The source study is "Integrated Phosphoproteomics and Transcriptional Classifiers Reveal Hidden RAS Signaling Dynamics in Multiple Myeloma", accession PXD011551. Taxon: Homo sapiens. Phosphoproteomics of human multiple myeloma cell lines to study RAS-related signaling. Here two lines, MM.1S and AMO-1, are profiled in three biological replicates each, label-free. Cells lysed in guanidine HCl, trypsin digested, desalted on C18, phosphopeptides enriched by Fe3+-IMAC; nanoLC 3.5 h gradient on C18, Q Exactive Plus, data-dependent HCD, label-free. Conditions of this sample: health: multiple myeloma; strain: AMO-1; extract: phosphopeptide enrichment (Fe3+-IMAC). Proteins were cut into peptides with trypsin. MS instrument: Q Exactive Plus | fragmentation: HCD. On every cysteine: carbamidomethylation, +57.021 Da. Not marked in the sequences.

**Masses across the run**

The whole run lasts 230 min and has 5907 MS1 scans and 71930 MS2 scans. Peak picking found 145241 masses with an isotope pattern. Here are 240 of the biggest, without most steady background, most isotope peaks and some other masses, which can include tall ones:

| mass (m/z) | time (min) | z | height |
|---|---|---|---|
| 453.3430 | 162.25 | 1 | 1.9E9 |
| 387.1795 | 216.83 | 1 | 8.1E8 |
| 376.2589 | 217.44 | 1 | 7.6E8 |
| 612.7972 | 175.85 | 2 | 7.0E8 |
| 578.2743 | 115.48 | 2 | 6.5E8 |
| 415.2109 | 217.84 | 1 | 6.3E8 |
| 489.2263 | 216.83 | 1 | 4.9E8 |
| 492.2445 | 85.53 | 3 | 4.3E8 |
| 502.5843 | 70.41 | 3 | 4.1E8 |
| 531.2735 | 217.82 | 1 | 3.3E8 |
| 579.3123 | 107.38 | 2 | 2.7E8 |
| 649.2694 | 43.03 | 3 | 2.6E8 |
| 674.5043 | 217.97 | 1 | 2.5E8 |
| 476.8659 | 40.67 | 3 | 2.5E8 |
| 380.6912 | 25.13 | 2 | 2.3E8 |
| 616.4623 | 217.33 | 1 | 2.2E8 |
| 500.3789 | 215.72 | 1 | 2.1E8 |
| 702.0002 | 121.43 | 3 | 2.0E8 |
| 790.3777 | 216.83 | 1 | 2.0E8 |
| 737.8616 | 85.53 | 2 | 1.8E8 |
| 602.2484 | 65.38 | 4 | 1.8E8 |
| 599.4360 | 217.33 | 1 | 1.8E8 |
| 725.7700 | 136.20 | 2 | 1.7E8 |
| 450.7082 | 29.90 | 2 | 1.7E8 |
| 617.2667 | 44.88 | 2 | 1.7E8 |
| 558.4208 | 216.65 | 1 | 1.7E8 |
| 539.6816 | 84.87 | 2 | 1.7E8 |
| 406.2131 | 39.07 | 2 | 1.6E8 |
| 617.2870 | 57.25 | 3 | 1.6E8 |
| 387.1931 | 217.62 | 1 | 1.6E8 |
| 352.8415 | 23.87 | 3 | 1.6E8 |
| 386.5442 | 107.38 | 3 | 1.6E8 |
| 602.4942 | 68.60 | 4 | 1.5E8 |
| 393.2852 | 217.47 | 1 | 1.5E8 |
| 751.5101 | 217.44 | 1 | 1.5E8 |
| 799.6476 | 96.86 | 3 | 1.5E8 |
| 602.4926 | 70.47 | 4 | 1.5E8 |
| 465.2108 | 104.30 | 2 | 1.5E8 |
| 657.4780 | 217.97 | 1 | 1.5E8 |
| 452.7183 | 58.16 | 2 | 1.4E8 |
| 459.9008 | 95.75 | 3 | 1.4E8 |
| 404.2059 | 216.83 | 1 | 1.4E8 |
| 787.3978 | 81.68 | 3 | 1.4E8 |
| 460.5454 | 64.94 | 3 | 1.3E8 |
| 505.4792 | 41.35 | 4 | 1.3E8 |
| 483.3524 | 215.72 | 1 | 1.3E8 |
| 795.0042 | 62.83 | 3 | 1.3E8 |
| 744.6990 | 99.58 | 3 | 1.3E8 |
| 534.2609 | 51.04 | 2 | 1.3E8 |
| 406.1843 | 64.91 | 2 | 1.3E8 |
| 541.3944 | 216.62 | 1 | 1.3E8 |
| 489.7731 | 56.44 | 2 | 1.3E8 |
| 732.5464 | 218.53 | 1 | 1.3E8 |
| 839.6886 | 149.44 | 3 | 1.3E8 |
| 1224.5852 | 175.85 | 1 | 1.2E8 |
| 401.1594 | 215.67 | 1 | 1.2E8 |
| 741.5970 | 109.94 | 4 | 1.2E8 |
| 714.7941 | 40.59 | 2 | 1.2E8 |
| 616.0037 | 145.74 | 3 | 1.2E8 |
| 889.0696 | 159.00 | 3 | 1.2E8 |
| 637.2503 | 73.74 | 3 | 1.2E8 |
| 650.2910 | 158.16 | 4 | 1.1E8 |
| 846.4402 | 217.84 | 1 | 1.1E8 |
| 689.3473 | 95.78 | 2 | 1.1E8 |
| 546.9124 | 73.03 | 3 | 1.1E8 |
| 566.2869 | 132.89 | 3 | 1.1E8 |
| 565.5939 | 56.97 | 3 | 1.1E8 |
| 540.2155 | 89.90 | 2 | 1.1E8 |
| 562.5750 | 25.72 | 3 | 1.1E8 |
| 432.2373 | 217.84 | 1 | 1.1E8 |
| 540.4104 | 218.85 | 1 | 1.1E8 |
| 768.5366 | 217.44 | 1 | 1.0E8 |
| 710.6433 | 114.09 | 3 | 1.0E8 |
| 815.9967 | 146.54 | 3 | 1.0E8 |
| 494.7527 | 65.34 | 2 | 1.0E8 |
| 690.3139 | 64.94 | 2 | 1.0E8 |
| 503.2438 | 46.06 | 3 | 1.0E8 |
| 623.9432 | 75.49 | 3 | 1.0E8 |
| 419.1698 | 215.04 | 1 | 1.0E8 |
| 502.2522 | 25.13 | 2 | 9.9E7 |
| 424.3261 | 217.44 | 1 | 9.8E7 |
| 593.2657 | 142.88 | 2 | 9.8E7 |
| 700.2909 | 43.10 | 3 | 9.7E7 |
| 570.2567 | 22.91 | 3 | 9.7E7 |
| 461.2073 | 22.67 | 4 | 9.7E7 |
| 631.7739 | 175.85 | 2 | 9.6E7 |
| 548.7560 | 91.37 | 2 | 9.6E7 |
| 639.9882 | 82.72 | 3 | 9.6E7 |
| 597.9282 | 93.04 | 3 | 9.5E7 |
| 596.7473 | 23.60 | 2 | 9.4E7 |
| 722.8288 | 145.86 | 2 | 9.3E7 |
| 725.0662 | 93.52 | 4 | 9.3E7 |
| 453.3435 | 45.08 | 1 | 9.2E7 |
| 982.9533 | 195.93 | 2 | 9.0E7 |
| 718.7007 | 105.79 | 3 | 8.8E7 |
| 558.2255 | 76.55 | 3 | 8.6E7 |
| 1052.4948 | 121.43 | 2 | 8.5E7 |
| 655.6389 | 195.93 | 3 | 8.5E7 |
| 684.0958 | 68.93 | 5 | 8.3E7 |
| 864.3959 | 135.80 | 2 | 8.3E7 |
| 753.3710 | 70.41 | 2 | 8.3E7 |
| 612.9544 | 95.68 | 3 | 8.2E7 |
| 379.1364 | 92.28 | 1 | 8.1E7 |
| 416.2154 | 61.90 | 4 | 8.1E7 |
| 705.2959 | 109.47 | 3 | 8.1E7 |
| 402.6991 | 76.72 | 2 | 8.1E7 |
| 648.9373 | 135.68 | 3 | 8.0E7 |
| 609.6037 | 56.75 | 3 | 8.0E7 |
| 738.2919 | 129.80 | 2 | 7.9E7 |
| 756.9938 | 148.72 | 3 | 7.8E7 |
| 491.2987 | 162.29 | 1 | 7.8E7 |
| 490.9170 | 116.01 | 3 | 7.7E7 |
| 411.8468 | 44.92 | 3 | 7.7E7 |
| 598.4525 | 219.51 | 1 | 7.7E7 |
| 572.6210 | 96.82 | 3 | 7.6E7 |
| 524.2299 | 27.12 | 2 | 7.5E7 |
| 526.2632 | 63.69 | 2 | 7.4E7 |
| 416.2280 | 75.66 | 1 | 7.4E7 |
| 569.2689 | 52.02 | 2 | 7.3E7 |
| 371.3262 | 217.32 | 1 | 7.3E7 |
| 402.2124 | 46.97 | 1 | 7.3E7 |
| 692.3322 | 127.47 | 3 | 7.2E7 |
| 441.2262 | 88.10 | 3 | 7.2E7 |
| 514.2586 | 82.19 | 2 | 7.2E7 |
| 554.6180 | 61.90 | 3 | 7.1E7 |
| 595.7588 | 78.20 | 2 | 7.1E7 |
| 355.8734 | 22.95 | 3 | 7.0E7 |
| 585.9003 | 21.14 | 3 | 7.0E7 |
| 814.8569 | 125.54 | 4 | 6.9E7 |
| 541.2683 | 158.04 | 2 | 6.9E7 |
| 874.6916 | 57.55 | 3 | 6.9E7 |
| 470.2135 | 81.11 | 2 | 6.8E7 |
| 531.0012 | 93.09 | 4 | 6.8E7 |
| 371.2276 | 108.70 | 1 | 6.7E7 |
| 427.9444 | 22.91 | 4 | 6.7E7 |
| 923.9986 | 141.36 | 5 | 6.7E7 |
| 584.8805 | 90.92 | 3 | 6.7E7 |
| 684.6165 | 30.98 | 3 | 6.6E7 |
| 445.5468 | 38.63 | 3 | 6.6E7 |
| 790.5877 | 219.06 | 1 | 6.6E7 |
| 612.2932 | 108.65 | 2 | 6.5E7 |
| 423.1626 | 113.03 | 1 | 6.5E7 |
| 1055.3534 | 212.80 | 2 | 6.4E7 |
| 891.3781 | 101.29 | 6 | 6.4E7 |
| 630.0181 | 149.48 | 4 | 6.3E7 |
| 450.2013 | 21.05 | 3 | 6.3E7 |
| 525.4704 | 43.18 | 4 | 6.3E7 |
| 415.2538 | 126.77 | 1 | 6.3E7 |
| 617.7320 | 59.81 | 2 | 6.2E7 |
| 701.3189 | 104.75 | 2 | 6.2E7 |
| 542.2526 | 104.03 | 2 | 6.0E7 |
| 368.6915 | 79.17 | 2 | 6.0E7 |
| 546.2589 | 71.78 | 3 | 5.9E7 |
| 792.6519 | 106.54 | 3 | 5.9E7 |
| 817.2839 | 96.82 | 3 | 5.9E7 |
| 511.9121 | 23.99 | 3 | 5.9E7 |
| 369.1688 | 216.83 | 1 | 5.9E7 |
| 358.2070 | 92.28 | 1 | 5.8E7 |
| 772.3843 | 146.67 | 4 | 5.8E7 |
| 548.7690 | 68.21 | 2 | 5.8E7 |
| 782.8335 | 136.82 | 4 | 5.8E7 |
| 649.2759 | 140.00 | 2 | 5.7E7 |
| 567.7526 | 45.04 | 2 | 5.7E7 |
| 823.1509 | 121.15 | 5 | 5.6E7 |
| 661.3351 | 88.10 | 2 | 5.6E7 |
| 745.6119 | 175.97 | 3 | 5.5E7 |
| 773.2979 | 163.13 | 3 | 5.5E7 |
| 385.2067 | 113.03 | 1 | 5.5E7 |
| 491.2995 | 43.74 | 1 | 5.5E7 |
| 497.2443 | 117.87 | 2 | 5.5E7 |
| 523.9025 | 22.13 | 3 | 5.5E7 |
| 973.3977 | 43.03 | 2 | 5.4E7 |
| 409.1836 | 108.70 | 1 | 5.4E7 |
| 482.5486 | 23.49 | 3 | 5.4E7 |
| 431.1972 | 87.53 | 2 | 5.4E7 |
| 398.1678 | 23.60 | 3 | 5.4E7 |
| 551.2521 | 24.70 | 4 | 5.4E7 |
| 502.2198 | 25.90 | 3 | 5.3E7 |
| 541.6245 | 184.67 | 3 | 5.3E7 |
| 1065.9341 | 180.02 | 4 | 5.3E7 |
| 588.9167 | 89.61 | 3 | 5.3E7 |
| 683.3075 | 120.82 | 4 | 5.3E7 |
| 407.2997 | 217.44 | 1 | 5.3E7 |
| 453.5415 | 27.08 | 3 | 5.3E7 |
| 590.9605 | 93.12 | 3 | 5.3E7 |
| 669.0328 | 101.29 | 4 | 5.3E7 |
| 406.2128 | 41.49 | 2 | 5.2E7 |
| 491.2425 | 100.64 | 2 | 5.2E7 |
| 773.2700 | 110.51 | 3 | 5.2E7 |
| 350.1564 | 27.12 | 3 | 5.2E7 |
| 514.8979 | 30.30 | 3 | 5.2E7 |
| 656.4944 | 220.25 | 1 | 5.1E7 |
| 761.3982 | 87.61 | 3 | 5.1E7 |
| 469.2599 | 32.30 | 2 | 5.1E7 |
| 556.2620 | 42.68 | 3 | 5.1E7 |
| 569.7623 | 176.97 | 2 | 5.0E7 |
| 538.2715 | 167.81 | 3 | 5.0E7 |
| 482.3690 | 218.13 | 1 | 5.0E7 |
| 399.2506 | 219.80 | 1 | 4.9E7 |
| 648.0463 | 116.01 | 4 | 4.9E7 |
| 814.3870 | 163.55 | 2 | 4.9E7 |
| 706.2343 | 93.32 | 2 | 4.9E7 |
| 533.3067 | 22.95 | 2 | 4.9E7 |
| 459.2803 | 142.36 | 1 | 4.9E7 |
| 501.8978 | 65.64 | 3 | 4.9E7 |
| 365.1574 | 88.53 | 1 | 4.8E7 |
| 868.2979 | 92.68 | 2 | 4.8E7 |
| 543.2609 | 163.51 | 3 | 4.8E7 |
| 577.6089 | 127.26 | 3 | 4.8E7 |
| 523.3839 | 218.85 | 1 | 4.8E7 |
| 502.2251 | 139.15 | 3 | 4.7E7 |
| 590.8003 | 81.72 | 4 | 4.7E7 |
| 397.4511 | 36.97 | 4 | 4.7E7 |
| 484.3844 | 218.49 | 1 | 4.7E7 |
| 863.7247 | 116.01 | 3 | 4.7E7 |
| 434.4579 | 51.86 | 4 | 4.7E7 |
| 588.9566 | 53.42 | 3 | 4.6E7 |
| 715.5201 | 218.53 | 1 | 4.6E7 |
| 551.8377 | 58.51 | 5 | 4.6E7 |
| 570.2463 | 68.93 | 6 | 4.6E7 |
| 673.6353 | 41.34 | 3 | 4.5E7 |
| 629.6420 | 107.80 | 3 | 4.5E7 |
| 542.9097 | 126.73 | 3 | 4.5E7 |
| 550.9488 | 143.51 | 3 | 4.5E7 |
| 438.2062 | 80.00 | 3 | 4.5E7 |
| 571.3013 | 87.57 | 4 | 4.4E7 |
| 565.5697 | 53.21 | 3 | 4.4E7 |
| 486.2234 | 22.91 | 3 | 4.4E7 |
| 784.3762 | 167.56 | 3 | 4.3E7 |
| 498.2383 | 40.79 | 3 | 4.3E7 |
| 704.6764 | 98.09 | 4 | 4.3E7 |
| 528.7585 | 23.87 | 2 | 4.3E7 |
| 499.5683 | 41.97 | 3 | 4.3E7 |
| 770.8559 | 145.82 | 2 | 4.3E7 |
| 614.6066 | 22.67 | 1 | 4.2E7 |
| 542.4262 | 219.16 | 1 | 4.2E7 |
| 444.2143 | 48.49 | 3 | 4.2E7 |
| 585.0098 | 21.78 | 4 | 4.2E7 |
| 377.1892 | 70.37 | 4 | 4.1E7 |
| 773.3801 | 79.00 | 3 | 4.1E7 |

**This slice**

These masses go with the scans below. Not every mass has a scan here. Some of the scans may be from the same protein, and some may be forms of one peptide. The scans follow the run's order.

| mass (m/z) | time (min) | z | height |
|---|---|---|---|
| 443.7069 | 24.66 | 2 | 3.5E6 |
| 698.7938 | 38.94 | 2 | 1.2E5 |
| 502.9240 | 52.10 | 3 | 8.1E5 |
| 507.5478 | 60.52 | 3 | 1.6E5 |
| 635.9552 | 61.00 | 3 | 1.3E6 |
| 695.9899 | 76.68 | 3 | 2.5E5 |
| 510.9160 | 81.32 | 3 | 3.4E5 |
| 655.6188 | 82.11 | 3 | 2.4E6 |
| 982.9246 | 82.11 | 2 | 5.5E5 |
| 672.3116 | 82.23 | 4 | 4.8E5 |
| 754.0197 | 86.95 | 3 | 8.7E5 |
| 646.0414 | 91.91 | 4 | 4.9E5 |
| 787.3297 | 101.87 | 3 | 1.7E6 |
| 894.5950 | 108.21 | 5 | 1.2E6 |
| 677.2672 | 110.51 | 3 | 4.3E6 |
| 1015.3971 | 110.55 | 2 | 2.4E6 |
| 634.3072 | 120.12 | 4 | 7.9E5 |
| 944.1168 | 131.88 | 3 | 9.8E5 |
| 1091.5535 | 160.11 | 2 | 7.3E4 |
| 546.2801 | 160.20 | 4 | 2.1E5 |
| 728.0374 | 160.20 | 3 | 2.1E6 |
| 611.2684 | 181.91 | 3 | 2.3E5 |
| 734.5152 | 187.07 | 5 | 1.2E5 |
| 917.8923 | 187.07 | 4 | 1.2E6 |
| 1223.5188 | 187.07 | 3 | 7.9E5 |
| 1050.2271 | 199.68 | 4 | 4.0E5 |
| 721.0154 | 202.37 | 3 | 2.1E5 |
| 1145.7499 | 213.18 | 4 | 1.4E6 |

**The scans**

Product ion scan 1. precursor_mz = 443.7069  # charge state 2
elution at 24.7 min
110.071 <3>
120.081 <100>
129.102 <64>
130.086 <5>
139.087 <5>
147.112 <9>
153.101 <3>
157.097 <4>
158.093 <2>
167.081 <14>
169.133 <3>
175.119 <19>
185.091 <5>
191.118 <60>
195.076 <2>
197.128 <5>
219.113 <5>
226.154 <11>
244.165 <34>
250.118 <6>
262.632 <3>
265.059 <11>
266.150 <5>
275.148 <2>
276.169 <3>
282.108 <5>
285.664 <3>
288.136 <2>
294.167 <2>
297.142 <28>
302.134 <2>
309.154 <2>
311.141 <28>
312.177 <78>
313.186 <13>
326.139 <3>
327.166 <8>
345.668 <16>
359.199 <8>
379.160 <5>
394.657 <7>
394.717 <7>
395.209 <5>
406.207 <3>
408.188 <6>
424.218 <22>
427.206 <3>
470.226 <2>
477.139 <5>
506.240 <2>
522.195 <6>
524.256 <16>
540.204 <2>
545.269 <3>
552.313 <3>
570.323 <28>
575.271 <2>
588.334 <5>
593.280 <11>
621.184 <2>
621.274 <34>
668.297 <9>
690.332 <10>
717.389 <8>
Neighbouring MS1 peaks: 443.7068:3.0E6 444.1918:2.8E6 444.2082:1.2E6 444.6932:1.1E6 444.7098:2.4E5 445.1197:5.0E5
Peaks accounted for: 147.112 = y1 +K, 244.165 = y2 +P, 540.204 = y4 +ES[+79.9663], 668.297 = y5 +K, 408.188 = y6(2+) +F, 219.113 = b2 +AF, 129.102 = y1-H2O, 130.086 = y1-NH3, 226.154 = y2-H2O, 313.186 = y3-H3PO4, 522.195 = y4-H2O, 570.323 = y5-H3PO4, 285.664 = y5-H3PO4(2+), 326.139 = y5-NH3(2+), 717.389 = y6-H3PO4, 359.199 = y6-H3PO4(2+), 545.269 = b5-H3PO4, 191.118 = a2, 394.717 = p-H3PO4(2+), 120.081 = F immonium
Peptide call: AFKES[+79.9663]PK
Probability correct: 99%

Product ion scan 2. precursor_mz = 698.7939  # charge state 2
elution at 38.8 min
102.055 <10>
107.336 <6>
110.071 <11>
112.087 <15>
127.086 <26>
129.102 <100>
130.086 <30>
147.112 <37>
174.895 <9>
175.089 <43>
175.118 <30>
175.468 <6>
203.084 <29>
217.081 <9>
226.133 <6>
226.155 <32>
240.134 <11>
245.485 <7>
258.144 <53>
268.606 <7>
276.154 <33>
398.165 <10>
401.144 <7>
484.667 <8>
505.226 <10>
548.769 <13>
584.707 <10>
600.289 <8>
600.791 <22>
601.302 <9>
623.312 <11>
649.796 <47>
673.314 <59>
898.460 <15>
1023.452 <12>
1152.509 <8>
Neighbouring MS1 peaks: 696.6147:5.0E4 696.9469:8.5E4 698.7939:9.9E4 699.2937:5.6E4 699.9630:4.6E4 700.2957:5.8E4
Peaks accounted for: 147.112 = y1 +K, 276.154 = y2 +E, 505.226 = y5 +GGD, 673.314 = y7 +PA, 898.460 = y9 +PK, 203.084 = b2 +AM, 129.102 = y1-H2O, 130.086 = y1-NH3, 258.144 = y2-H2O, 548.769 = y11-H3PO4(2+), 401.144 = b4-H3PO4, 1023.452 = b11-H3PO4, 175.089 = a2, 226.155 = int(PK), 398.165 = int(PAGGD), 102.055 = E immonium
Peptide call: AMDT[+79.9663]PKPAGGDEK
Probability correct: 99%

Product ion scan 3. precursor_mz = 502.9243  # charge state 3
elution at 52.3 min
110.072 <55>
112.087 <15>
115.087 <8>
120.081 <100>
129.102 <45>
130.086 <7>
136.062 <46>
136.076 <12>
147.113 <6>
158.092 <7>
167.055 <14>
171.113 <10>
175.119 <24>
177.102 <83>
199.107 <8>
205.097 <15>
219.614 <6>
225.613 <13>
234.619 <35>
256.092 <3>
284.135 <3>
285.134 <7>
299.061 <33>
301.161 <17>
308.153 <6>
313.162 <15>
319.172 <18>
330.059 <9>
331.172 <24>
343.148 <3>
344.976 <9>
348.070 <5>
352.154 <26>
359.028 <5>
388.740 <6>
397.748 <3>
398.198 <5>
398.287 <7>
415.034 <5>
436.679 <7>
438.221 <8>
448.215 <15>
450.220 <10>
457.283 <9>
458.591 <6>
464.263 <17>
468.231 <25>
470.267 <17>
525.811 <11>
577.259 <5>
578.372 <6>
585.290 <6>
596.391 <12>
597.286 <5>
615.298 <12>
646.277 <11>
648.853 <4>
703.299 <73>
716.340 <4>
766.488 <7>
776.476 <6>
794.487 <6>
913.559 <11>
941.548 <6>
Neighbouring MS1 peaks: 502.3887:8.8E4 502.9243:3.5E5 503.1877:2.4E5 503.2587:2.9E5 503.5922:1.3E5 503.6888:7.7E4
Peaks accounted for: 175.119 = y1 +R, 398.287 = b3 +LKR, 596.391 = b5 +PT, 794.487 = b7 +PT, 397.748 = b7(2+), 941.548 = b8 +F, 158.092 = y1-NH3, 331.172 = y3-H3PO4, 468.231 = y4-H3PO4, 234.619 = y4-H3PO4(2+), 615.298 = y5-H3PO4, 308.153 = y5-H3PO4(2+), 716.340 = y6-H3PO4, 578.372 = b5-H2O, 776.476 = b7-H2O, 388.740 = b7-H2O(2+), 766.488 = a7, 913.559 = a8, 470.267 = p-H3PO4(3+), 110.072 = H immonium, 112.087 = R-NH3 immonium, 120.081 = F immonium
Peptide call: LKRPTPTFHS[+79.9663]SR
Probability correct: 50%
Lower-ranked matches: LKRPTPTFHSS[+79.9663]R - 45%
Too few site-determining ions to place the modification firmly.

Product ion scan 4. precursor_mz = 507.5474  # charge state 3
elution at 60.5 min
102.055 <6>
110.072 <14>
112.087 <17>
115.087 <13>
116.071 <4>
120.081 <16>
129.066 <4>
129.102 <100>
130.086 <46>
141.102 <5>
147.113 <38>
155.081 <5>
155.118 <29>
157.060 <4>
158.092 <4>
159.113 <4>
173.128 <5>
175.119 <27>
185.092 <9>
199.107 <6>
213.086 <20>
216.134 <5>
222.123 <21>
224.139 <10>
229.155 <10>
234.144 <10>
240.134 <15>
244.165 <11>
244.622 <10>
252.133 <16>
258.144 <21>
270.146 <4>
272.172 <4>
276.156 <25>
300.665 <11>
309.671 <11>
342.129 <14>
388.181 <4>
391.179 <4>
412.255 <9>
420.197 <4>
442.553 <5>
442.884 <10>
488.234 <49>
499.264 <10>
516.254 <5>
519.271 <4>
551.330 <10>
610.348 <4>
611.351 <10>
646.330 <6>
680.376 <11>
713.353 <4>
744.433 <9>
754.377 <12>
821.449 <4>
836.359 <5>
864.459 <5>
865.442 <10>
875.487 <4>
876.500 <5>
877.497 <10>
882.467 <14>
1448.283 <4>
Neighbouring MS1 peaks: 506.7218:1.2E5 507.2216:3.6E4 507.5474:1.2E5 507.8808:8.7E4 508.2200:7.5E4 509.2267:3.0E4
Peaks accounted for: 147.113 = y1 +K, 276.156 = y2 +E, 391.179 = y3 +D, 488.234 = y4 +P, 244.622 = y4(2+), 129.102 = y1-H2O, 130.086 = y1-NH3, 258.144 = y2-H2O, 499.264 = b5-H3PO4, 646.330 = b6-H3PO4, 159.113 = a2, 342.129 = int(PDE), 102.055 = E immonium, 112.087 = R-NH3 immonium, 120.081 = F immonium
Peptide call: VSRSS[+79.9663]FSSDPDEK
Probability correct: 30%
Lower-ranked matches: VSRSSFS[+79.9663]SDPDEK - 25%; VSRS[+79.9663]SFSSDPDEK - 20%; VSRSSFSS[+79.9663]DPDEK - 15%
Too few site-determining ions to place the modification firmly.

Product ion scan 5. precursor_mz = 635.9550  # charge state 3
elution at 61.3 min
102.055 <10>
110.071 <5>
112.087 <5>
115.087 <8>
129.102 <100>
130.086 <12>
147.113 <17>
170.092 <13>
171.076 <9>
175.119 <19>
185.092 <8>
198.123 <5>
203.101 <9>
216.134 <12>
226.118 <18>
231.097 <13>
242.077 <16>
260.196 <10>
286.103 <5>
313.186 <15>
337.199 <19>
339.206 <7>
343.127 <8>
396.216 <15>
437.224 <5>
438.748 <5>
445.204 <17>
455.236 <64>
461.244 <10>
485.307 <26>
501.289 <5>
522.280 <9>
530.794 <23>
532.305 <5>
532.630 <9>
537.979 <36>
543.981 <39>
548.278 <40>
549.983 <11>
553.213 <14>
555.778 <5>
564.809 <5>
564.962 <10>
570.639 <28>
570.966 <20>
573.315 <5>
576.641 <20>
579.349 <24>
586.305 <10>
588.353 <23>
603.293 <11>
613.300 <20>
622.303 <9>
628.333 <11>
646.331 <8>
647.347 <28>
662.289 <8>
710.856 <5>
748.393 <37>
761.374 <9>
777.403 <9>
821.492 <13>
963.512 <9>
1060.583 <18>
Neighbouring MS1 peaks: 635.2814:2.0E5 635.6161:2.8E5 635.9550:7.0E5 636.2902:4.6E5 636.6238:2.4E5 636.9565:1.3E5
Peaks accounted for: 175.119 = y1 +R, 461.244 = y4 +TAN, 548.278 = y5 +S, 647.347 = y6 +V, 748.393 = y7 +T, 438.748 = y8(2+) +K, 963.512 = y9 +S, 1060.583 = y10 +P, 530.794 = y10(2+), 522.280 = y10-NH3(2+), 586.305 = y11-H2O(2+), 171.076 = b2-H3PO4, 286.103 = b3-H3PO4, 313.186 = int(PSK), 102.055 = E immonium, 112.087 = R-NH3 immonium
Peptide call: TS[+79.9663]DTETEPSKTVSTANR isolated at M+2
Probability correct: 65%
Lower-ranked matches: T[+79.9663]SDTETEPSKTVSTANR isolated at M+2 - 10%; TSDTET[+79.9663]EPSKTVSTANR isolated at M+2 - 5%; TSDT[+79.9663]ETEPSKTVSTANR isolated at M+2 - 5%
Too few site-determining ions to place the modification firmly.

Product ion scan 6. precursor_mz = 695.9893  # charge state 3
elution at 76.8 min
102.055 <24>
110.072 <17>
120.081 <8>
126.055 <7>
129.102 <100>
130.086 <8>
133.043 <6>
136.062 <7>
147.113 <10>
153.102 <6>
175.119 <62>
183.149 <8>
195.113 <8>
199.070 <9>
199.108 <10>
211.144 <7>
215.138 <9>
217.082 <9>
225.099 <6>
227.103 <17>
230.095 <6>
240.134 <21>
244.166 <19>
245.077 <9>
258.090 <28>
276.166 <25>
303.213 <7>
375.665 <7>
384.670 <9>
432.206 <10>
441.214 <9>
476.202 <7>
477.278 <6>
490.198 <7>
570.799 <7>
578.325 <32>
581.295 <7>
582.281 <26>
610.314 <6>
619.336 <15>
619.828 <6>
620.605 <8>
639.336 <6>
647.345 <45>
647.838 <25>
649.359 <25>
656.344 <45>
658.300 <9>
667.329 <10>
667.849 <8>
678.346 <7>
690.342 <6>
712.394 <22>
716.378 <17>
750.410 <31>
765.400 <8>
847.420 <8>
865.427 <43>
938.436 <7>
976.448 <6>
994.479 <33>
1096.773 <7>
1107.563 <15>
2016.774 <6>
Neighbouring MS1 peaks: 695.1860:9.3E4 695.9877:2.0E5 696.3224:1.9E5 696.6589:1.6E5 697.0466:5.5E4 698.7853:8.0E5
Peaks accounted for: 175.119 = y1 +R, 303.213 = y2 +K, 477.278 = y4 +SS, 578.325 = y5 +T, 649.359 = y6 +A, 750.410 = y7 +T, 994.479 = y9 +ED, 1107.563 = y10 +L, 667.329 = y12(2+) +PE, 211.144 = b2 +IP, 490.198 = b8(2+), 847.420 = y8-H2O, 441.214 = b8-H3PO4(2+), 183.149 = a2, 102.055 = E immonium, 133.043 = C(cam) immonium
Peptide call: IPCKSS[+79.9663]PELEDTATSSKR
Probability correct: 70%
Lower-ranked matches: IPCKS[+79.9663]SPELEDTATSSKR - 30%
Too few site-determining ions to place the modification firmly.

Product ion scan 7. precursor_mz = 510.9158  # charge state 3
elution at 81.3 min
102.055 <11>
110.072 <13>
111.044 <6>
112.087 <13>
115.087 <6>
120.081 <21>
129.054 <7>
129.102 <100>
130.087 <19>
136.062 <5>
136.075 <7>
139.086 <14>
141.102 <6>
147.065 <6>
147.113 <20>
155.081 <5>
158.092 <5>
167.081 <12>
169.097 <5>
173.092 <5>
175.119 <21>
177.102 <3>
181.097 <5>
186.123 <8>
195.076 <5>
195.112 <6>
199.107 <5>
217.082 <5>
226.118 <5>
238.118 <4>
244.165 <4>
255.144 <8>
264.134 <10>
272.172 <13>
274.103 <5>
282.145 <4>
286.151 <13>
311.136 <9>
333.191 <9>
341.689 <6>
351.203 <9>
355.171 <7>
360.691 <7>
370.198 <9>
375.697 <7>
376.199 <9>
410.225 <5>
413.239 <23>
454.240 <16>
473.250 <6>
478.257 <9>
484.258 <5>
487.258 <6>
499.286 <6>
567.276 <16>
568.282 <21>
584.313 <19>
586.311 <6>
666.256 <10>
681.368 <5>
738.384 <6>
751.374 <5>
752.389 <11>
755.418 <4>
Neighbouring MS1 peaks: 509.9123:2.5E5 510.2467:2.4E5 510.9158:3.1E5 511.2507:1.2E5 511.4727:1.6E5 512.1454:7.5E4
Peaks accounted for: 147.113 = y1 +K, 351.203 = y3 +GF, 567.276 = y5 +SE, 752.389 = y7 +GK, 286.151 = b2 +RE, 666.256 = b5 +S[+79.9663]VN, 129.102 = y1-H2O, 130.087 = y1-NH3, 333.191 = y3-H2O, 355.171 = b3-H3PO4, 454.240 = b4-H3PO4, 568.282 = b5-H3PO4, 681.368 = b6-H3PO4, 738.384 = b7-H3PO4, 478.257 = p-H3PO4(3+), 274.103 = int(SEG), 102.055 = E immonium, 112.087 = R-NH3 immonium, 120.081 = F immonium
Peptide call: RES[+79.9663]VNLGKSEGFK
Probability correct: 99%

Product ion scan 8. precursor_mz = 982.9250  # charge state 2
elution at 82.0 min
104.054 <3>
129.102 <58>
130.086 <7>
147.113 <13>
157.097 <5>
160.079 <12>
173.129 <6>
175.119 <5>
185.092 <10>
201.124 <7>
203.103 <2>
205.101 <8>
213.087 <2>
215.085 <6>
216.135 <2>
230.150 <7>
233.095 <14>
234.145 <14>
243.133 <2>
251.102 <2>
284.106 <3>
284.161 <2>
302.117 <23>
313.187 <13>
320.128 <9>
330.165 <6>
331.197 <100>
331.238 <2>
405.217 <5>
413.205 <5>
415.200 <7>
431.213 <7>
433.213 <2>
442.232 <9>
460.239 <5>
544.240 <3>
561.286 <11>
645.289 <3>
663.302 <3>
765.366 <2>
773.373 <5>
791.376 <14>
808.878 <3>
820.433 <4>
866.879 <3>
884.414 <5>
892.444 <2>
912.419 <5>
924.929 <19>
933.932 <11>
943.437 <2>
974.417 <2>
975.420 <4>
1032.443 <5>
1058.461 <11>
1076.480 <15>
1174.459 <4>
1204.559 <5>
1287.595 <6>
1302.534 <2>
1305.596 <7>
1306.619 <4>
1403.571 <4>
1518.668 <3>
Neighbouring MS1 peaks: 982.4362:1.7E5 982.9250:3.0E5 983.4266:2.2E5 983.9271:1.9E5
Peaks accounted for: 147.113 = y1 +K, 234.145 = y2 +S, 331.197 = y3 +P, 460.239 = y4 +E, 561.286 = y5 +T, 791.376 = y7 +TE, 1302.534 = y11, 866.879 = y15(2+), 233.095 = b2 +MT, 320.128 = b3 +S, 433.213 = b4 +L, 663.302 = b6 +ET, 892.444 = b8 +KT, 1174.459 = b10 +S[+79.9663]D, 129.102 = y1-H2O, 130.086 = y1-NH3, 216.135 = y2-H2O, 313.187 = y3-H2O, 442.232 = y4-H2O, 975.420 = y9-H3PO4, 1204.559 = y11-H3PO4, 215.085 = b2-H2O, 302.117 = b3-H2O, 415.200 = b4-H2O, 544.240 = b5-H2O, 645.289 = b6-H2O, 1076.480 = b10-H3PO4, 205.101 = a2, 405.217 = a4, 933.932 = p-H3PO4(2+), 974.417 = p-NH3(2+), 157.097 = int(PS-CO), 173.129 = int(SL-CO), 185.092 = int(PS), 201.124 = int(SL), 230.150 = int(TK), 243.133 = int(LE), 330.165 = int(SLE), 431.213 = int(TSLE), 104.054 = M immonium
Peptide call: MTSLETKTS[+79.9663]DTETEPSK
Probability correct: 90%
Lower-ranked matches: MTSLETKTSDT[+79.9663]ETEPSK - 5%
Too few site-determining ions to place the modification firmly.

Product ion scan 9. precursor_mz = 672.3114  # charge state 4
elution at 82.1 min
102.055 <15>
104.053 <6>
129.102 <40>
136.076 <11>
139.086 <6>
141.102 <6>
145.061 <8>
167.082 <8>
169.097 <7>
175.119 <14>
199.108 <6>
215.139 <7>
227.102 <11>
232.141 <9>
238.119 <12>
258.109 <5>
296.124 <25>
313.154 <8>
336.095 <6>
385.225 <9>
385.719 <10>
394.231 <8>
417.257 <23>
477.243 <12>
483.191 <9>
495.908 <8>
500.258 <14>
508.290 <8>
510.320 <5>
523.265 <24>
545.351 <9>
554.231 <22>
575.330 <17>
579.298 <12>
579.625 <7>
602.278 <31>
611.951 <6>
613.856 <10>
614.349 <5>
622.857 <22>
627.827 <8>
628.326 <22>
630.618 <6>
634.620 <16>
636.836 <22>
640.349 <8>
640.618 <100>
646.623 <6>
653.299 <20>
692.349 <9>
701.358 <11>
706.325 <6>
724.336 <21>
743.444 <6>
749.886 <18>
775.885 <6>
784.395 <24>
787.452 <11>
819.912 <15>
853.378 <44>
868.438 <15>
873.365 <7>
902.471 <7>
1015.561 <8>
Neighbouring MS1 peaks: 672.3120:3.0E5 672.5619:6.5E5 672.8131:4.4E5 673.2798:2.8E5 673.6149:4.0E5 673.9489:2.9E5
Peaks accounted for: 175.119 = y1 +R, 232.141 = y2 +G, 417.257 = y4 +GK, 545.351 = y5 +K, 787.452 = y7 +QN, 394.231 = y7(2+), 902.471 = y8 +D, 1015.561 = y9 +L, 508.290 = y9(2+), 636.836 = y11(2+) +QE, 701.358 = y12(2+) +E, 749.886 = y13(2+) +P, 500.258 = y13(3+), 611.951 = y16(3+) +PAS[+79.9663], 145.061 = b2 +SG, 483.191 = b6, 554.231 = b7 +A, 653.299 = b8 +V, 724.336 = b9 +A, 853.378 = b10 +E, 385.719 = y7-NH3(2+), 627.827 = y11-H2O(2+), 628.326 = y11-NH3(2+), 692.349 = y12-H2O(2+), 784.395 = y14-H3PO4(2+), 819.912 = y15-H3PO4(2+), 868.438 = y16-H3PO4(2+), 706.325 = b9-H2O, 141.102 = int(PA-CO), 169.097 = int(PA), 199.108 = int(EP-CO), 227.102 = int(EP), 258.109 = int(EQ), 336.095 = int(PAS[+79.9663]), 102.055 = E immonium
Peptide call: SGGSGHAVAEPAS[+79.9663]PEQELDQNKGKGR
Probability correct: 99%

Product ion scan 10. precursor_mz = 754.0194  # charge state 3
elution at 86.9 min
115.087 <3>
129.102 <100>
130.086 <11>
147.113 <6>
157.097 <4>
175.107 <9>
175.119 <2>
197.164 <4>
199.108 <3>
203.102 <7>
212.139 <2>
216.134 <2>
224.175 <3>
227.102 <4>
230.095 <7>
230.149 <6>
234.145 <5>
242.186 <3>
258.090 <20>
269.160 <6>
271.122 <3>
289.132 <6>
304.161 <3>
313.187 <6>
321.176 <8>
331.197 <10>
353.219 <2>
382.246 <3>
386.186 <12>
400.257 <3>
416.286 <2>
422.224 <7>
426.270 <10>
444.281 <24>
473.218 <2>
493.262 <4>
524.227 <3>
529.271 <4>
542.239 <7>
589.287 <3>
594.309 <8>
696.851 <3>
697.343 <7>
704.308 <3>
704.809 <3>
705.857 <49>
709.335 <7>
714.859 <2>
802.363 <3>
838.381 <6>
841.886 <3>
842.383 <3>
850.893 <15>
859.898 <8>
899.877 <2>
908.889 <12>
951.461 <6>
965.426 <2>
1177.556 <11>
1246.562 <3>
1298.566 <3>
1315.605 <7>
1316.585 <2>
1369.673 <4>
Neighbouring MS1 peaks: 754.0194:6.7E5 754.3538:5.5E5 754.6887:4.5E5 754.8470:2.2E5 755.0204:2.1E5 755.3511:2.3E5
Peaks accounted for: 147.113 = y1 +K, 234.145 = y2 +S, 321.176 = y3 +S, 422.224 = y4 +T, 493.262 = y5 +A, 594.309 = y6 +T, 709.335 = y7 +D, 838.381 = y8 +E, 951.461 = y9 +L, 1177.556 = y11 +PE, 589.287 = y11(2+), 908.889 = y16(2+), 965.426 = y17(2+) +I, 203.102 = b2 +TT, 331.197 = b3 +K, 444.281 = b4 +I, 129.102 = y1-H2O, 130.086 = y1-NH3, 216.134 = y2-H2O, 859.898 = y16-H3PO4(2+), 899.877 = y16-H2O(2+), 313.187 = b3-H2O, 157.097 = b3-H2O(2+), 426.270 = b4-H2O, 175.107 = a2, 416.286 = a4, 386.186 = int(PCK), 473.218 = int(PCKS)
Peptide call: TTKIPCKSS[+79.9663]PELEDTATSSK
Probability correct: 80%
Lower-ranked matches: TTKIPCKS[+79.9663]SPELEDTATSSK - 20%
Too few site-determining ions to place the modification firmly.

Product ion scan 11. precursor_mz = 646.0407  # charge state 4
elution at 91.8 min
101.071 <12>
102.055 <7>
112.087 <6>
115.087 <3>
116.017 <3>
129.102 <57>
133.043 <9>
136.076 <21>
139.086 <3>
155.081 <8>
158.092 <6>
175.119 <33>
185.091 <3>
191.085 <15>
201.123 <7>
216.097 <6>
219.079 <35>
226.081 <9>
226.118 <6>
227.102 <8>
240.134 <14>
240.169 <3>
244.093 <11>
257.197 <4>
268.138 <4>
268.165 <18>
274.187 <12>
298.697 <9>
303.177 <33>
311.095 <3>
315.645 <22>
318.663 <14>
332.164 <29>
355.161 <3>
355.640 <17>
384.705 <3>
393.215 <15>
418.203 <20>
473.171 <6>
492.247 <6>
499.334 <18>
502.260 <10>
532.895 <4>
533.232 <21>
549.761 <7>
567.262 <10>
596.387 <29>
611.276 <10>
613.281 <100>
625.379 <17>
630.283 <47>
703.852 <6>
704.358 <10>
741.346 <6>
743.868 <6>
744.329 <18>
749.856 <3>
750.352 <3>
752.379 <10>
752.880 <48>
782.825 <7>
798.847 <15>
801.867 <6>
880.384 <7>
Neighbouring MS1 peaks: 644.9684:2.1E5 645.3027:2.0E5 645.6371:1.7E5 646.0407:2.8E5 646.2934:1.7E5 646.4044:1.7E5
Peaks accounted for: 175.119 = y1 +R, 303.177 = y3 +GA, 418.203 = y4 +D, 533.232 = y5 +D, 630.283 = y6 +P, 315.645 = y6(2+), 744.329 = y7 +N, 244.093 = b2 +NE, 798.847 = b13(2+), 532.895 = b13(3+), 613.281 = b15(3+) +IQ, 158.092 = y1-NH3, 226.081 = b2-H2O, 355.161 = b3-NH3, 749.856 = b13-H3PO4(2+), 216.097 = a2, 473.171 = int(PEMD), 101.071 = Q immonium, 102.055 = E immonium, 112.087 = R-NH3 immonium, 750.352 = b13-H3PO4(2+) isotope
Peptide call: NEKKPMKTS[+79.9663]PEMDIQNPDDGAR
Probability correct: 75%
Lower-ranked matches: NEKKPMKT[+79.9663]SPEMDIQNPDDGAR - 10%
Too few site-determining ions to place the modification firmly.

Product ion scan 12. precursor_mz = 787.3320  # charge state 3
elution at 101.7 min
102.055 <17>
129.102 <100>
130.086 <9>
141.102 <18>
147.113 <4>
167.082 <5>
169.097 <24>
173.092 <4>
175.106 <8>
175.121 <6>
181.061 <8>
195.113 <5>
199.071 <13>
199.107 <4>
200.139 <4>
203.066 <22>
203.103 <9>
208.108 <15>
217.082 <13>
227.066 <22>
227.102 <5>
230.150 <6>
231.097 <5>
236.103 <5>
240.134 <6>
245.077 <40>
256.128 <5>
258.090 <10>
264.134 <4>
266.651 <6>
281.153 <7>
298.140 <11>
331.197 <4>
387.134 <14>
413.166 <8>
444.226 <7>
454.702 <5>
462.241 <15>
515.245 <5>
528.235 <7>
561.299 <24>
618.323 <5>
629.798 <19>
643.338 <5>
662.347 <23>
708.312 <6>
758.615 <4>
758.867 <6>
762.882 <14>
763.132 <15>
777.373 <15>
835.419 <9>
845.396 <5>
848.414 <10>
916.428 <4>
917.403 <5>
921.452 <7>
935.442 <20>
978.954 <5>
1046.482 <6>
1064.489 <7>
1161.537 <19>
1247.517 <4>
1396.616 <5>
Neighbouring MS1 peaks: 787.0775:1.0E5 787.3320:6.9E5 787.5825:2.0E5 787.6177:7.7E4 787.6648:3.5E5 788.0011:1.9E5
Peaks accounted for: 175.121 = y1 +R, 561.299 = y5, 281.153 = y5(2+), 662.347 = y6 +T, 777.373 = y7 +D, 848.414 = y8 +A, 935.442 = y9 +S, 1064.489 = y10 +E, 1161.537 = y11 +P, 629.798 = y12(2+) +P, 203.103 = b2 +TT, 331.197 = b3 +K, 462.241 = b4 +M, 1046.482 = y10-H2O, 444.226 = b4-H2O, 175.106 = a2, 387.134 = int(PCE), 102.055 = E immonium
Peptide call: TTKMPCESS[+79.9663]PPESADTPTSTR
Probability correct: 75%
Lower-ranked matches: TTKMPCES[+79.9663]SPPESADTPTSTR - 25%
Too few site-determining ions to place the modification firmly.

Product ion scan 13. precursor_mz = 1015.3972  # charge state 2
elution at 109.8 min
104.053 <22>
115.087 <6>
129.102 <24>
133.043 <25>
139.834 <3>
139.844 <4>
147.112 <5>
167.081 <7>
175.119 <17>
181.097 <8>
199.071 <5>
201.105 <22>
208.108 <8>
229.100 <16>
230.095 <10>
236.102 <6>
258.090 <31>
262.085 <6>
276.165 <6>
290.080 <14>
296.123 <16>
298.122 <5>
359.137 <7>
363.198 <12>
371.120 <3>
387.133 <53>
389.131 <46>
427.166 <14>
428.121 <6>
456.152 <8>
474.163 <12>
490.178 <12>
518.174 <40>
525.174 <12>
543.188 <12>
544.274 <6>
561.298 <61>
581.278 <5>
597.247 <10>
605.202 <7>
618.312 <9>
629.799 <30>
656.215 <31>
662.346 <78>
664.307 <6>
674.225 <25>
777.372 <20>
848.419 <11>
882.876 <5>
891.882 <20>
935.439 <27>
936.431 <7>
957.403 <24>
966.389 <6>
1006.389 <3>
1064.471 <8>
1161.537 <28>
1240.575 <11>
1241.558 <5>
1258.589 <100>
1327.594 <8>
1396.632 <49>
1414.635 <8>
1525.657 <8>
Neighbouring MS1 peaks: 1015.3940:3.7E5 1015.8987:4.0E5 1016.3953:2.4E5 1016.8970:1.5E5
Peaks accounted for: 175.119 = y1 +R, 276.165 = y2 +T, 363.198 = y3 +S, 561.298 = y5 +PT, 662.346 = y6 +T, 777.372 = y7 +D, 935.439 = y9 +SA, 1161.537 = y11 +PE, 581.278 = y11(2+), 1258.589 = y12 +P, 629.799 = y12(2+), 229.100 = b2 +MP, 389.131 = b3 +C, 518.174 = b4 +E, 605.202 = b5 +S, 544.274 = y5-NH3, 1240.575 = y12-H2O, 1241.558 = y12-NH3, 664.307 = y13-H3PO4(2+), 1414.635 = y14-H3PO4, 371.120 = b3-H2O, 674.225 = b6-H3PO4, 201.105 = a2, 490.178 = a4, 1006.389 = p-H2O(2+), 230.095 = int(PC-CO), 258.090 = int(PC), 262.085 = int(CE-CO), 290.080 = int(CE), 387.133 = int(PCE), 474.163 = int(PCES), 597.247 = int(PPESAD), 104.053 = M immonium, 133.043 = C(cam) immonium
Peptide call: MPCESS[+79.9663]PPESADTPTSTR
Probability correct: 99%

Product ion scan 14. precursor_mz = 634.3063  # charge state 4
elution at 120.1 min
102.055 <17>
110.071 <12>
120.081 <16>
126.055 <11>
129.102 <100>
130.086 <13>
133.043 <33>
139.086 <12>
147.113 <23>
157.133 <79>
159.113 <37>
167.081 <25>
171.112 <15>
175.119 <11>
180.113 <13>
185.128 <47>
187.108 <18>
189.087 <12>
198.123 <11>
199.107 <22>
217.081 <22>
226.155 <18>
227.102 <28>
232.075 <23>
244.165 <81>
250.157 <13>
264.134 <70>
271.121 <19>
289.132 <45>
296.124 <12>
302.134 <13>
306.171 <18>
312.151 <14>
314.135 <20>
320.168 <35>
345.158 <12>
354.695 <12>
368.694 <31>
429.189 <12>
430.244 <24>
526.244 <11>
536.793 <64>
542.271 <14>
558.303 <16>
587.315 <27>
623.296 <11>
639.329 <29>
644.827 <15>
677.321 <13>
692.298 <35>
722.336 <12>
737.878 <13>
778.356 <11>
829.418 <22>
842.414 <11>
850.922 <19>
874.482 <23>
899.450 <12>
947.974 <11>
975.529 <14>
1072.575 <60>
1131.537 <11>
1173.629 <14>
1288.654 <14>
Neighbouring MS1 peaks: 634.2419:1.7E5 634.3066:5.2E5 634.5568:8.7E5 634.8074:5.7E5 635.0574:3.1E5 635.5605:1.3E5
Peaks accounted for: 147.113 = y1 +K, 244.165 = y2 +P, 430.244 = y3 +W, 558.303 = y4 +Q, 874.482 = y7 +STK, 975.529 = y8 +T, 1072.575 = y9 +P, 536.793 = y9(2+), 1173.629 = y10 +T, 587.315 = y10(2+), 1288.654 = y11 +D, 644.827 = y11(2+), 737.878 = y13(2+) +SV, 850.922 = y15(2+) +PE, 899.450 = y16(2+) +P, 947.974 = y17(2+) +P, 185.128 = b2 +IA, 345.158 = b3 +C, 129.102 = y1-H2O, 130.086 = y1-NH3, 226.155 = y2-H2O, 842.414 = y15-NH3(2+), 542.271 = b5-H3PO4, 639.329 = b6-H3PO4, 320.168 = b6-H3PO4(2+), 368.694 = b7-H3PO4(2+), 157.133 = a2, 159.113 = int(SV-CO), 171.112 = int(TP-CO), 187.108 = int(SV), 189.087 = int(TS), 199.107 = int(TP), 217.081 = int(ES), 227.102 = int(PE), 232.075 = int(AC), 289.132 = int(CK), 296.124 = int(PES-H2O), 302.134 = int(SVD), 314.135 = int(PES), 102.055 = E immonium, 133.043 = C(cam) immonium
Peptide call: IACKS[+79.9663]PPPESVDTPTSTKQWPK
Probability correct: 99%

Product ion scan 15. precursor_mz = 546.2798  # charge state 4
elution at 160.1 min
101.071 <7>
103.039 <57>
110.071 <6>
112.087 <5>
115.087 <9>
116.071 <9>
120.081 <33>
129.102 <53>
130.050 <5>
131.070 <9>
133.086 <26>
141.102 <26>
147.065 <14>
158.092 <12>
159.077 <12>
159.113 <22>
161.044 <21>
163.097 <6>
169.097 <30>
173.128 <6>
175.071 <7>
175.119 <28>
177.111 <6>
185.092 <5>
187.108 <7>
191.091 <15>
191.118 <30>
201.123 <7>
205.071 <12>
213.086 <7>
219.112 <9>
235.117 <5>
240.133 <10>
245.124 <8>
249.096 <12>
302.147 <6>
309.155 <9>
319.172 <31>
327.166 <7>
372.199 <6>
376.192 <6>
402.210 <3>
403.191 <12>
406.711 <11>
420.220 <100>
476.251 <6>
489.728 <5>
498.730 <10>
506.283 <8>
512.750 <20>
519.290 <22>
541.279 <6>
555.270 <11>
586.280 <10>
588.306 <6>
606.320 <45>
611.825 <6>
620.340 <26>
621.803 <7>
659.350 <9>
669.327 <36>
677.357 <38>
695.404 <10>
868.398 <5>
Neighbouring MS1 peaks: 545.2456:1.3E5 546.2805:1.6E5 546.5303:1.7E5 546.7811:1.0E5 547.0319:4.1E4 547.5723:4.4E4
Peaks accounted for: 175.119 = y1 +R, 319.172 = y3 +GS, 420.220 = y4 +T, 519.290 = y5 +V, 606.320 = y6 +S, 677.357 = y7 +A, 219.112 = b2 +AF, 476.251 = b4 +KE, 868.398 = b7 +S[+79.9663]PK, 498.730 = b8(2+) +Q, 555.270 = b9(2+) +I, 669.327 = b11(2+) +LD, 158.092 = y1-NH3, 245.124 = y2-NH3, 302.147 = y3-NH3, 402.210 = y4-H2O, 403.191 = y4-NH3, 659.350 = y7-H2O, 489.728 = b8-H2O(2+), 506.283 = b9-H3PO4(2+), 620.340 = b11-H3PO4(2+), 191.118 = a2, 141.102 = int(PA-CO), 159.077 = int(AS), 159.113 = int(SV-CO), 169.097 = int(PA), 173.128 = int(VT-CO), 185.092 = int(DP-CO), 187.108 = int(SV), 201.123 = int(VT), 213.086 = int(DP), 240.133 = int(PAA), 327.166 = int(PAAS), 695.404 = int(PKQILD), 101.071 = Q immonium, 112.087 = R-NH3 immonium, 120.081 = F immonium
Peptide call: AFKES[+79.9663]PKQILDPAASVTGSR
Probability correct: 99%

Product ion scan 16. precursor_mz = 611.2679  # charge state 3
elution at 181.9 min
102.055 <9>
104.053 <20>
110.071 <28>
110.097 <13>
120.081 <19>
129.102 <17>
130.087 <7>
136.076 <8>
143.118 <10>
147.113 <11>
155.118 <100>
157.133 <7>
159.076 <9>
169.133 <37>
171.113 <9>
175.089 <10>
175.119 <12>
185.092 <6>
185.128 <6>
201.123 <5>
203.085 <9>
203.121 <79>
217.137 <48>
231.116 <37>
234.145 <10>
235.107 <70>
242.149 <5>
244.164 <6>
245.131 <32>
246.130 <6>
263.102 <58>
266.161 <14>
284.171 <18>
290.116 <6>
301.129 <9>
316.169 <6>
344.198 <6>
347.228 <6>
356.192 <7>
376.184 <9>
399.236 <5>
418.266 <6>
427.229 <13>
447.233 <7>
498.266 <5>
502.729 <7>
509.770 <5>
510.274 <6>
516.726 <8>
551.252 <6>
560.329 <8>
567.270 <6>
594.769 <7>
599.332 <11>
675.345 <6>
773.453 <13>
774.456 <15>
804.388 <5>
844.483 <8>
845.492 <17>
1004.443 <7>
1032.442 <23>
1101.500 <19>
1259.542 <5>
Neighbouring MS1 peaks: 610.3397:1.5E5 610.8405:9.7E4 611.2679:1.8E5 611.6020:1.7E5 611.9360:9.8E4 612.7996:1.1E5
Peaks accounted for: 147.113 = y1 +K, 284.171 = y2 +H, 447.233 = y3 +Y, 675.345 = y5 +DL, 804.388 = y6 +E, 231.116 = b2 +VM, 344.198 = b3 +L, 129.102 = y1-H2O, 130.087 = y1-NH3, 266.161 = y2-H2O, 1004.443 = y8-H3PO4, 502.729 = y8-H3PO4(2+), 1101.500 = y9-H3PO4, 551.252 = y9-H3PO4(2+), 594.769 = y10-H3PO4(2+), 203.121 = a2, 290.116 = int(MAS), 316.169 = int(LMA), 102.055 = E immonium, 104.053 = M immonium, 110.071 = H immonium, 136.076 = Y immonium
Peptide call: VMLMASPS[+79.9663]MEDLYHK
Probability correct: 99%

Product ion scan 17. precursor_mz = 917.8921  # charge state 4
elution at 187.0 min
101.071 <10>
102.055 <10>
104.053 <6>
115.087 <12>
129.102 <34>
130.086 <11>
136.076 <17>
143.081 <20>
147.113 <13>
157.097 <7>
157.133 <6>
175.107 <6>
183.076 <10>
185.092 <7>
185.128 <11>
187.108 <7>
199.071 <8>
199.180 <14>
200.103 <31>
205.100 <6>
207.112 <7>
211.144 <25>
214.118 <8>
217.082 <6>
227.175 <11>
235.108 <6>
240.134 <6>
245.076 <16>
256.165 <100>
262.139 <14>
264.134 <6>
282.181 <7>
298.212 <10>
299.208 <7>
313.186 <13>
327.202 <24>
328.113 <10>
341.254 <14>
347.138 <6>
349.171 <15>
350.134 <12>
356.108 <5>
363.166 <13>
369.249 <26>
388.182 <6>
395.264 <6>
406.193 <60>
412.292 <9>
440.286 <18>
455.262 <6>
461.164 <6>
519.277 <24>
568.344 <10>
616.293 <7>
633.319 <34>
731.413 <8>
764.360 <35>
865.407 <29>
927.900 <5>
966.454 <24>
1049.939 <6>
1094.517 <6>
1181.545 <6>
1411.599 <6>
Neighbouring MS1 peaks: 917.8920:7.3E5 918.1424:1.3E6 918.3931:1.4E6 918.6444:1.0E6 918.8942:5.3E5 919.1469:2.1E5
Peaks accounted for: 147.113 = y1 +K, 262.139 = y2 +D, 349.171 = y3 +S, 406.193 = y4 +G, 519.277 = y5 +I, 633.319 = y6 +N, 764.360 = y7 +M, 865.407 = y8 +T, 966.454 = y9 +T, 1094.517 = y11 +GA, 1181.545 = y12 +S, 1411.599 = y14 +DD, 927.900 = y18(2+), 1049.939 = y20(2+) +DE, 143.081 = b2 +AA, 256.165 = b3 +L, 369.249 = b4 +L, 440.286 = b5 +A, 568.344 = b6 +Q, 731.413 = b7 +Y, 129.102 = y1-H2O, 130.086 = y1-NH3, 388.182 = y4-H2O, 616.293 = y6-NH3, 115.087 = a2, 341.254 = a4, 412.292 = a5, 157.133 = int(AL-CO), 185.128 = int(AL), 199.180 = int(LL-CO), 200.103 = int(AQ), 207.112 = int(YA-CO), 217.082 = int(DE-CO), 227.175 = int(LL), 235.108 = int(YA), 245.076 = int(DE), 298.212 = int(ALL), 313.186 = int(LAQ), 347.138 = int(TMN), 350.134 = int(YAD), 363.166 = int(AQY), 101.071 = Q immonium, 102.055 = E immonium, 104.053 = M immonium, 136.076 = Y immonium
Peptide call: AALLAQYADVT[+79.9663]DEEDEADEKDDSGATTMNIGSDK
Probability correct: 98%

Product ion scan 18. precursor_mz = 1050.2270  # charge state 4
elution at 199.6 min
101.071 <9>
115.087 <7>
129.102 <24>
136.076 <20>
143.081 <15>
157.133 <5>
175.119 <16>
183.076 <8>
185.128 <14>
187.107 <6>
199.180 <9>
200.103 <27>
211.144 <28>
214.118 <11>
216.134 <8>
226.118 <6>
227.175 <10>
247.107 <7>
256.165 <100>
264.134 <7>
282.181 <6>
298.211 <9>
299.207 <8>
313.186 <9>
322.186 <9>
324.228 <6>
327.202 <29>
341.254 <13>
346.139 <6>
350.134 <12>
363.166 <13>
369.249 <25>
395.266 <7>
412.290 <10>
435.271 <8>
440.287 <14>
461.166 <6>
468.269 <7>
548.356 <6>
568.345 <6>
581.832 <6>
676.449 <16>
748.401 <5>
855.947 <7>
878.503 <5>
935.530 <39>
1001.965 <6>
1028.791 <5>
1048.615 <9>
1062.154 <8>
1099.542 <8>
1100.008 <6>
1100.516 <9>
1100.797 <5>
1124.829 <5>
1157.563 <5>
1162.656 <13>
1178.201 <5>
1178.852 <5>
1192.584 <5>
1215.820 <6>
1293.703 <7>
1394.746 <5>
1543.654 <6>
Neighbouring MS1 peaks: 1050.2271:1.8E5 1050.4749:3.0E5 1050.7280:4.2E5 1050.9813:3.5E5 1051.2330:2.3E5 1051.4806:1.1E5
Compared with scan 17, the neutral mass is about 529.34 Da heavier. Shared peaks include that scan's b2, b3, b4, b5 and b6. Moved by the same mass: that scan's y1 to 676.449 (y5 here), y3 to 878.503 (y7 here), y4 to 935.530 (y8 here), y5 to 1048.615 (y9 here), y6 to 1162.656 (y10 here).
Peaks accounted for: 175.119 = y1 +R, 322.186 = y2 +F, 435.271 = y3 +L, 548.356 = y4 +L, 676.449 = y5 +K, 878.503 = y7 +SD, 935.530 = y8 +G, 468.269 = y8(2+), 1048.615 = y9 +I, 1162.656 = y10 +N, 581.832 = y10(2+), 1293.703 = y11 +M, 1394.746 = y12 +T, 748.401 = y13(2+) +T, 855.947 = y16(2+) +SGA, 1099.542 = y20(2+), 1192.584 = y22(2+) +AD, 143.081 = b2 +AA, 256.165 = b3 +L, 369.249 = b4 +L, 440.287 = b5 +A, 568.345 = b6 +Q, 115.087 = a2, 341.254 = a4, 412.290 = a5, 157.133 = int(AL-CO), 185.128 = int(AL), 199.180 = int(LL-CO), 200.103 = int(AQ), 227.175 = int(LL), 298.211 = int(ALL), 313.186 = int(LAQ), 350.134 = int(YAD), 363.166 = int(AQY), 101.071 = Q immonium, 136.076 = Y immonium
Peptide call: AALLAQYADVT[+79.9663]DEEDEADEKDDSGATTMNIGSDKLLFR
Probability correct: 70%
Lower-ranked matches: AALLAQY[+79.9663]ADVTDEEDEADEKDDSGATTMNIGSDKLLFR - 25%
Too few site-determining ions to place the modification firmly.

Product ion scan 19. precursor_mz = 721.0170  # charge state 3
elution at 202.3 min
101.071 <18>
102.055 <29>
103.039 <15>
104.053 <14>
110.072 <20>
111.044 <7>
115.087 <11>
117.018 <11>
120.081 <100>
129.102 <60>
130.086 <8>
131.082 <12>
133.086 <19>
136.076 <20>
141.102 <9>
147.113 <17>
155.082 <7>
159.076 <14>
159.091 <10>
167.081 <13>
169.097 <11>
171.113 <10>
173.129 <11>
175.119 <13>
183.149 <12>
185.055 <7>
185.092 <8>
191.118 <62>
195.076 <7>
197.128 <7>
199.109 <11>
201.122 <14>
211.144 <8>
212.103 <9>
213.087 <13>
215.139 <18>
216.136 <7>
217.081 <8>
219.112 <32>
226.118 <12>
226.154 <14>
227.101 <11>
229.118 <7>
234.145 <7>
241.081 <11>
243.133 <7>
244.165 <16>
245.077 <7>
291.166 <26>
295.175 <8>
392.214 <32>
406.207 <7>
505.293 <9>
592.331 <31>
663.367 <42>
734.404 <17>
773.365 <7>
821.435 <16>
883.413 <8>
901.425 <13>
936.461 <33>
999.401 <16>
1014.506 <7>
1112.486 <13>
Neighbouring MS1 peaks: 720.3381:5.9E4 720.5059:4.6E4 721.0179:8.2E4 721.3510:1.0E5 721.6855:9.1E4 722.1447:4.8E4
Peaks accounted for: 147.113 = y1 +K, 234.145 = y2 +S, 291.166 = y3 +G, 392.214 = y4 +T, 505.293 = y5 +L, 592.331 = y6 +S, 663.367 = y7 +A, 734.404 = y8 +A, 821.435 = y9 +S, 936.461 = y10 +D, 219.112 = b2 +AF, 999.401 = b8, 1112.486 = b9 +I, 129.102 = y1-H2O, 130.086 = y1-NH3, 216.136 = y2-H2O, 773.365 = b7-H3PO4, 901.425 = b8-H3PO4, 1014.506 = b9-H3PO4, 191.118 = a2, 131.082 = int(SA-CO), 159.076 = int(SA), 173.129 = int(SL-CO), 197.128 = int(LT-H2O), 201.122 = int(SL), 215.139 = int(LT), 226.154 = int(PK), 229.118 = int(LD), 101.071 = Q immonium, 102.055 = E immonium, 104.053 = M immonium, 120.081 = F immonium
Peptide call: AFMES[+79.9663]PKQILDSAASLTGSK
Probability correct: 99%

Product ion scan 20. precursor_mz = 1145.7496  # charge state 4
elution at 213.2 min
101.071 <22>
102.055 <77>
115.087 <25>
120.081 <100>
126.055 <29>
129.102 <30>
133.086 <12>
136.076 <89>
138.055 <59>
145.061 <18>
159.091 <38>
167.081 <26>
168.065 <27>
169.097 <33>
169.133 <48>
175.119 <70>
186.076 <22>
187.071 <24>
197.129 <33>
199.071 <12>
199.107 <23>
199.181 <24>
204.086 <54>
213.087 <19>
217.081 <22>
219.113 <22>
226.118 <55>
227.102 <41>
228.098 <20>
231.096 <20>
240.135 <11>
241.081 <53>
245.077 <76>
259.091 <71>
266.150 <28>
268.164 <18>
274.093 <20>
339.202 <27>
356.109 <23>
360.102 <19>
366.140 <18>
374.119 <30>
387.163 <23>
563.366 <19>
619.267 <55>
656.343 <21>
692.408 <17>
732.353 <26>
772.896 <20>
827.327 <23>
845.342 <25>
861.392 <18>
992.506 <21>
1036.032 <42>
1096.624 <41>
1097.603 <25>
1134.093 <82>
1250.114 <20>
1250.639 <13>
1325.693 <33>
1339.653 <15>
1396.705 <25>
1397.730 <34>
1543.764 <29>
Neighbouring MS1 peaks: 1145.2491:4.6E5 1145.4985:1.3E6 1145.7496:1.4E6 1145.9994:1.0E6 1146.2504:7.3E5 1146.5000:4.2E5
Peaks accounted for: none
Peptide call: no peptide assigned

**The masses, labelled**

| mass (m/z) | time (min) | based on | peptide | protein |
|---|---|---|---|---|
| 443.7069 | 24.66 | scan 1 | AFKES[+79.9663]PK | MKI67 |
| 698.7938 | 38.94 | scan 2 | AMDT[+79.9663]PKPAGGDEK | MKI67 |
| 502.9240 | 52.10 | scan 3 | LKRPTPTFHS[+79.9663]SR (site uncertain) | MACF1 |
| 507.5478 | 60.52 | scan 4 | VSRSS[+79.9663]FSSDPDEK (site uncertain) | MKI67 |
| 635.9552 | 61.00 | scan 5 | TS[+79.9663]DTETEPSKTVSTANR isolated at M+2 (site uncertain) | MKI67 |
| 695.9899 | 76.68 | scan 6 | IPCKSS[+79.9663]PELEDTATSSKR (site uncertain) | MKI67 |
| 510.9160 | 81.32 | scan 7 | RES[+79.9663]VNLGKSEGFK | MKI67 |
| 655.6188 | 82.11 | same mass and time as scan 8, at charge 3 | MTSLETKTS[+79.9663]DTETEPSK (site uncertain) | MKI67 |
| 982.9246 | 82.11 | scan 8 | MTSLETKTS[+79.9663]DTETEPSK (site uncertain) | MKI67 |
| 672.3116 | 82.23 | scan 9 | SGGSGHAVAEPAS[+79.9663]PEQELDQNKGKGR | MKI67 |
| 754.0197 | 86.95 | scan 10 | TTKIPCKSS[+79.9663]PELEDTATSSK (site uncertain) | MKI67 |
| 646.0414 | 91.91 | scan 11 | NEKKPMKTS[+79.9663]PEMDIQNPDDGAR (site uncertain) | MKI67 |
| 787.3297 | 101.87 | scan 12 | TTKMPCESS[+79.9663]PPESADTPTSTR (site uncertain) | MKI67 |
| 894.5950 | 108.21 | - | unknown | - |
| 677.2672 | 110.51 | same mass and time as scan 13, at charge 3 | MPCESS[+79.9663]PPESADTPTSTR | MKI67 |
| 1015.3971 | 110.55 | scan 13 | MPCESS[+79.9663]PPESADTPTSTR | MKI67 |
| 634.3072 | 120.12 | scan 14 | IACKS[+79.9663]PPPESVDTPTSTKQWPK | MKI67 |
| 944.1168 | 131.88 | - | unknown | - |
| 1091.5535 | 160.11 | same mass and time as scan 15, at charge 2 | AFKES[+79.9663]PKQILDPAASVTGSR | MKI67 |
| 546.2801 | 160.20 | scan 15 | AFKES[+79.9663]PKQILDPAASVTGSR | MKI67 |
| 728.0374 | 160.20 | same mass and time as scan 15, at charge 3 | AFKES[+79.9663]PKQILDPAASVTGSR | MKI67 |
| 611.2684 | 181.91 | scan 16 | VMLMASPS[+79.9663]MEDLYHK | CCAR1 |
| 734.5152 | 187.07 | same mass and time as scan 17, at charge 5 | AALLAQYADVT[+79.9663]DEEDEADEKDDSGATTMNIGSDK | CCDC43 |
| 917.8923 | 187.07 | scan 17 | AALLAQYADVT[+79.9663]DEEDEADEKDDSGATTMNIGSDK | CCDC43 |
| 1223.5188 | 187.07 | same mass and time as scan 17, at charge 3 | AALLAQYADVT[+79.9663]DEEDEADEKDDSGATTMNIGSDK | CCDC43 |
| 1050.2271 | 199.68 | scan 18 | AALLAQYADVT[+79.9663]DEEDEADEKDDSGATTMNIGSDKLLFR (site uncertain) | CCDC43 |
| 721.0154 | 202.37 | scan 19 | AFMES[+79.9663]PKQILDSAASLTGSK | MKI67 |
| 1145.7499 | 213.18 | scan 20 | unknown | - |

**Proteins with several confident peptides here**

- Scans 1, 2, 4, 5, 6, 7, 8, 9, 10, 11, 12, 13, 14, 15 and 19: 15 peptides of Proliferation marker protein Ki-67 (MKI67, P46013). These scans cover residues 124-136, 296-321, 372-384, 851-874, 1127-1148, 1368-1388, 1675-1694, 2265-2277, 2524-2543, 2820-2840 and 3120-3141 of its 3256 residues.
- Scans 17 and 18: 2 peptides of Coiled-coil domain-containing protein 43 (CCDC43, Q96MW1). These scans cover residues 129-166 of its 224 residues.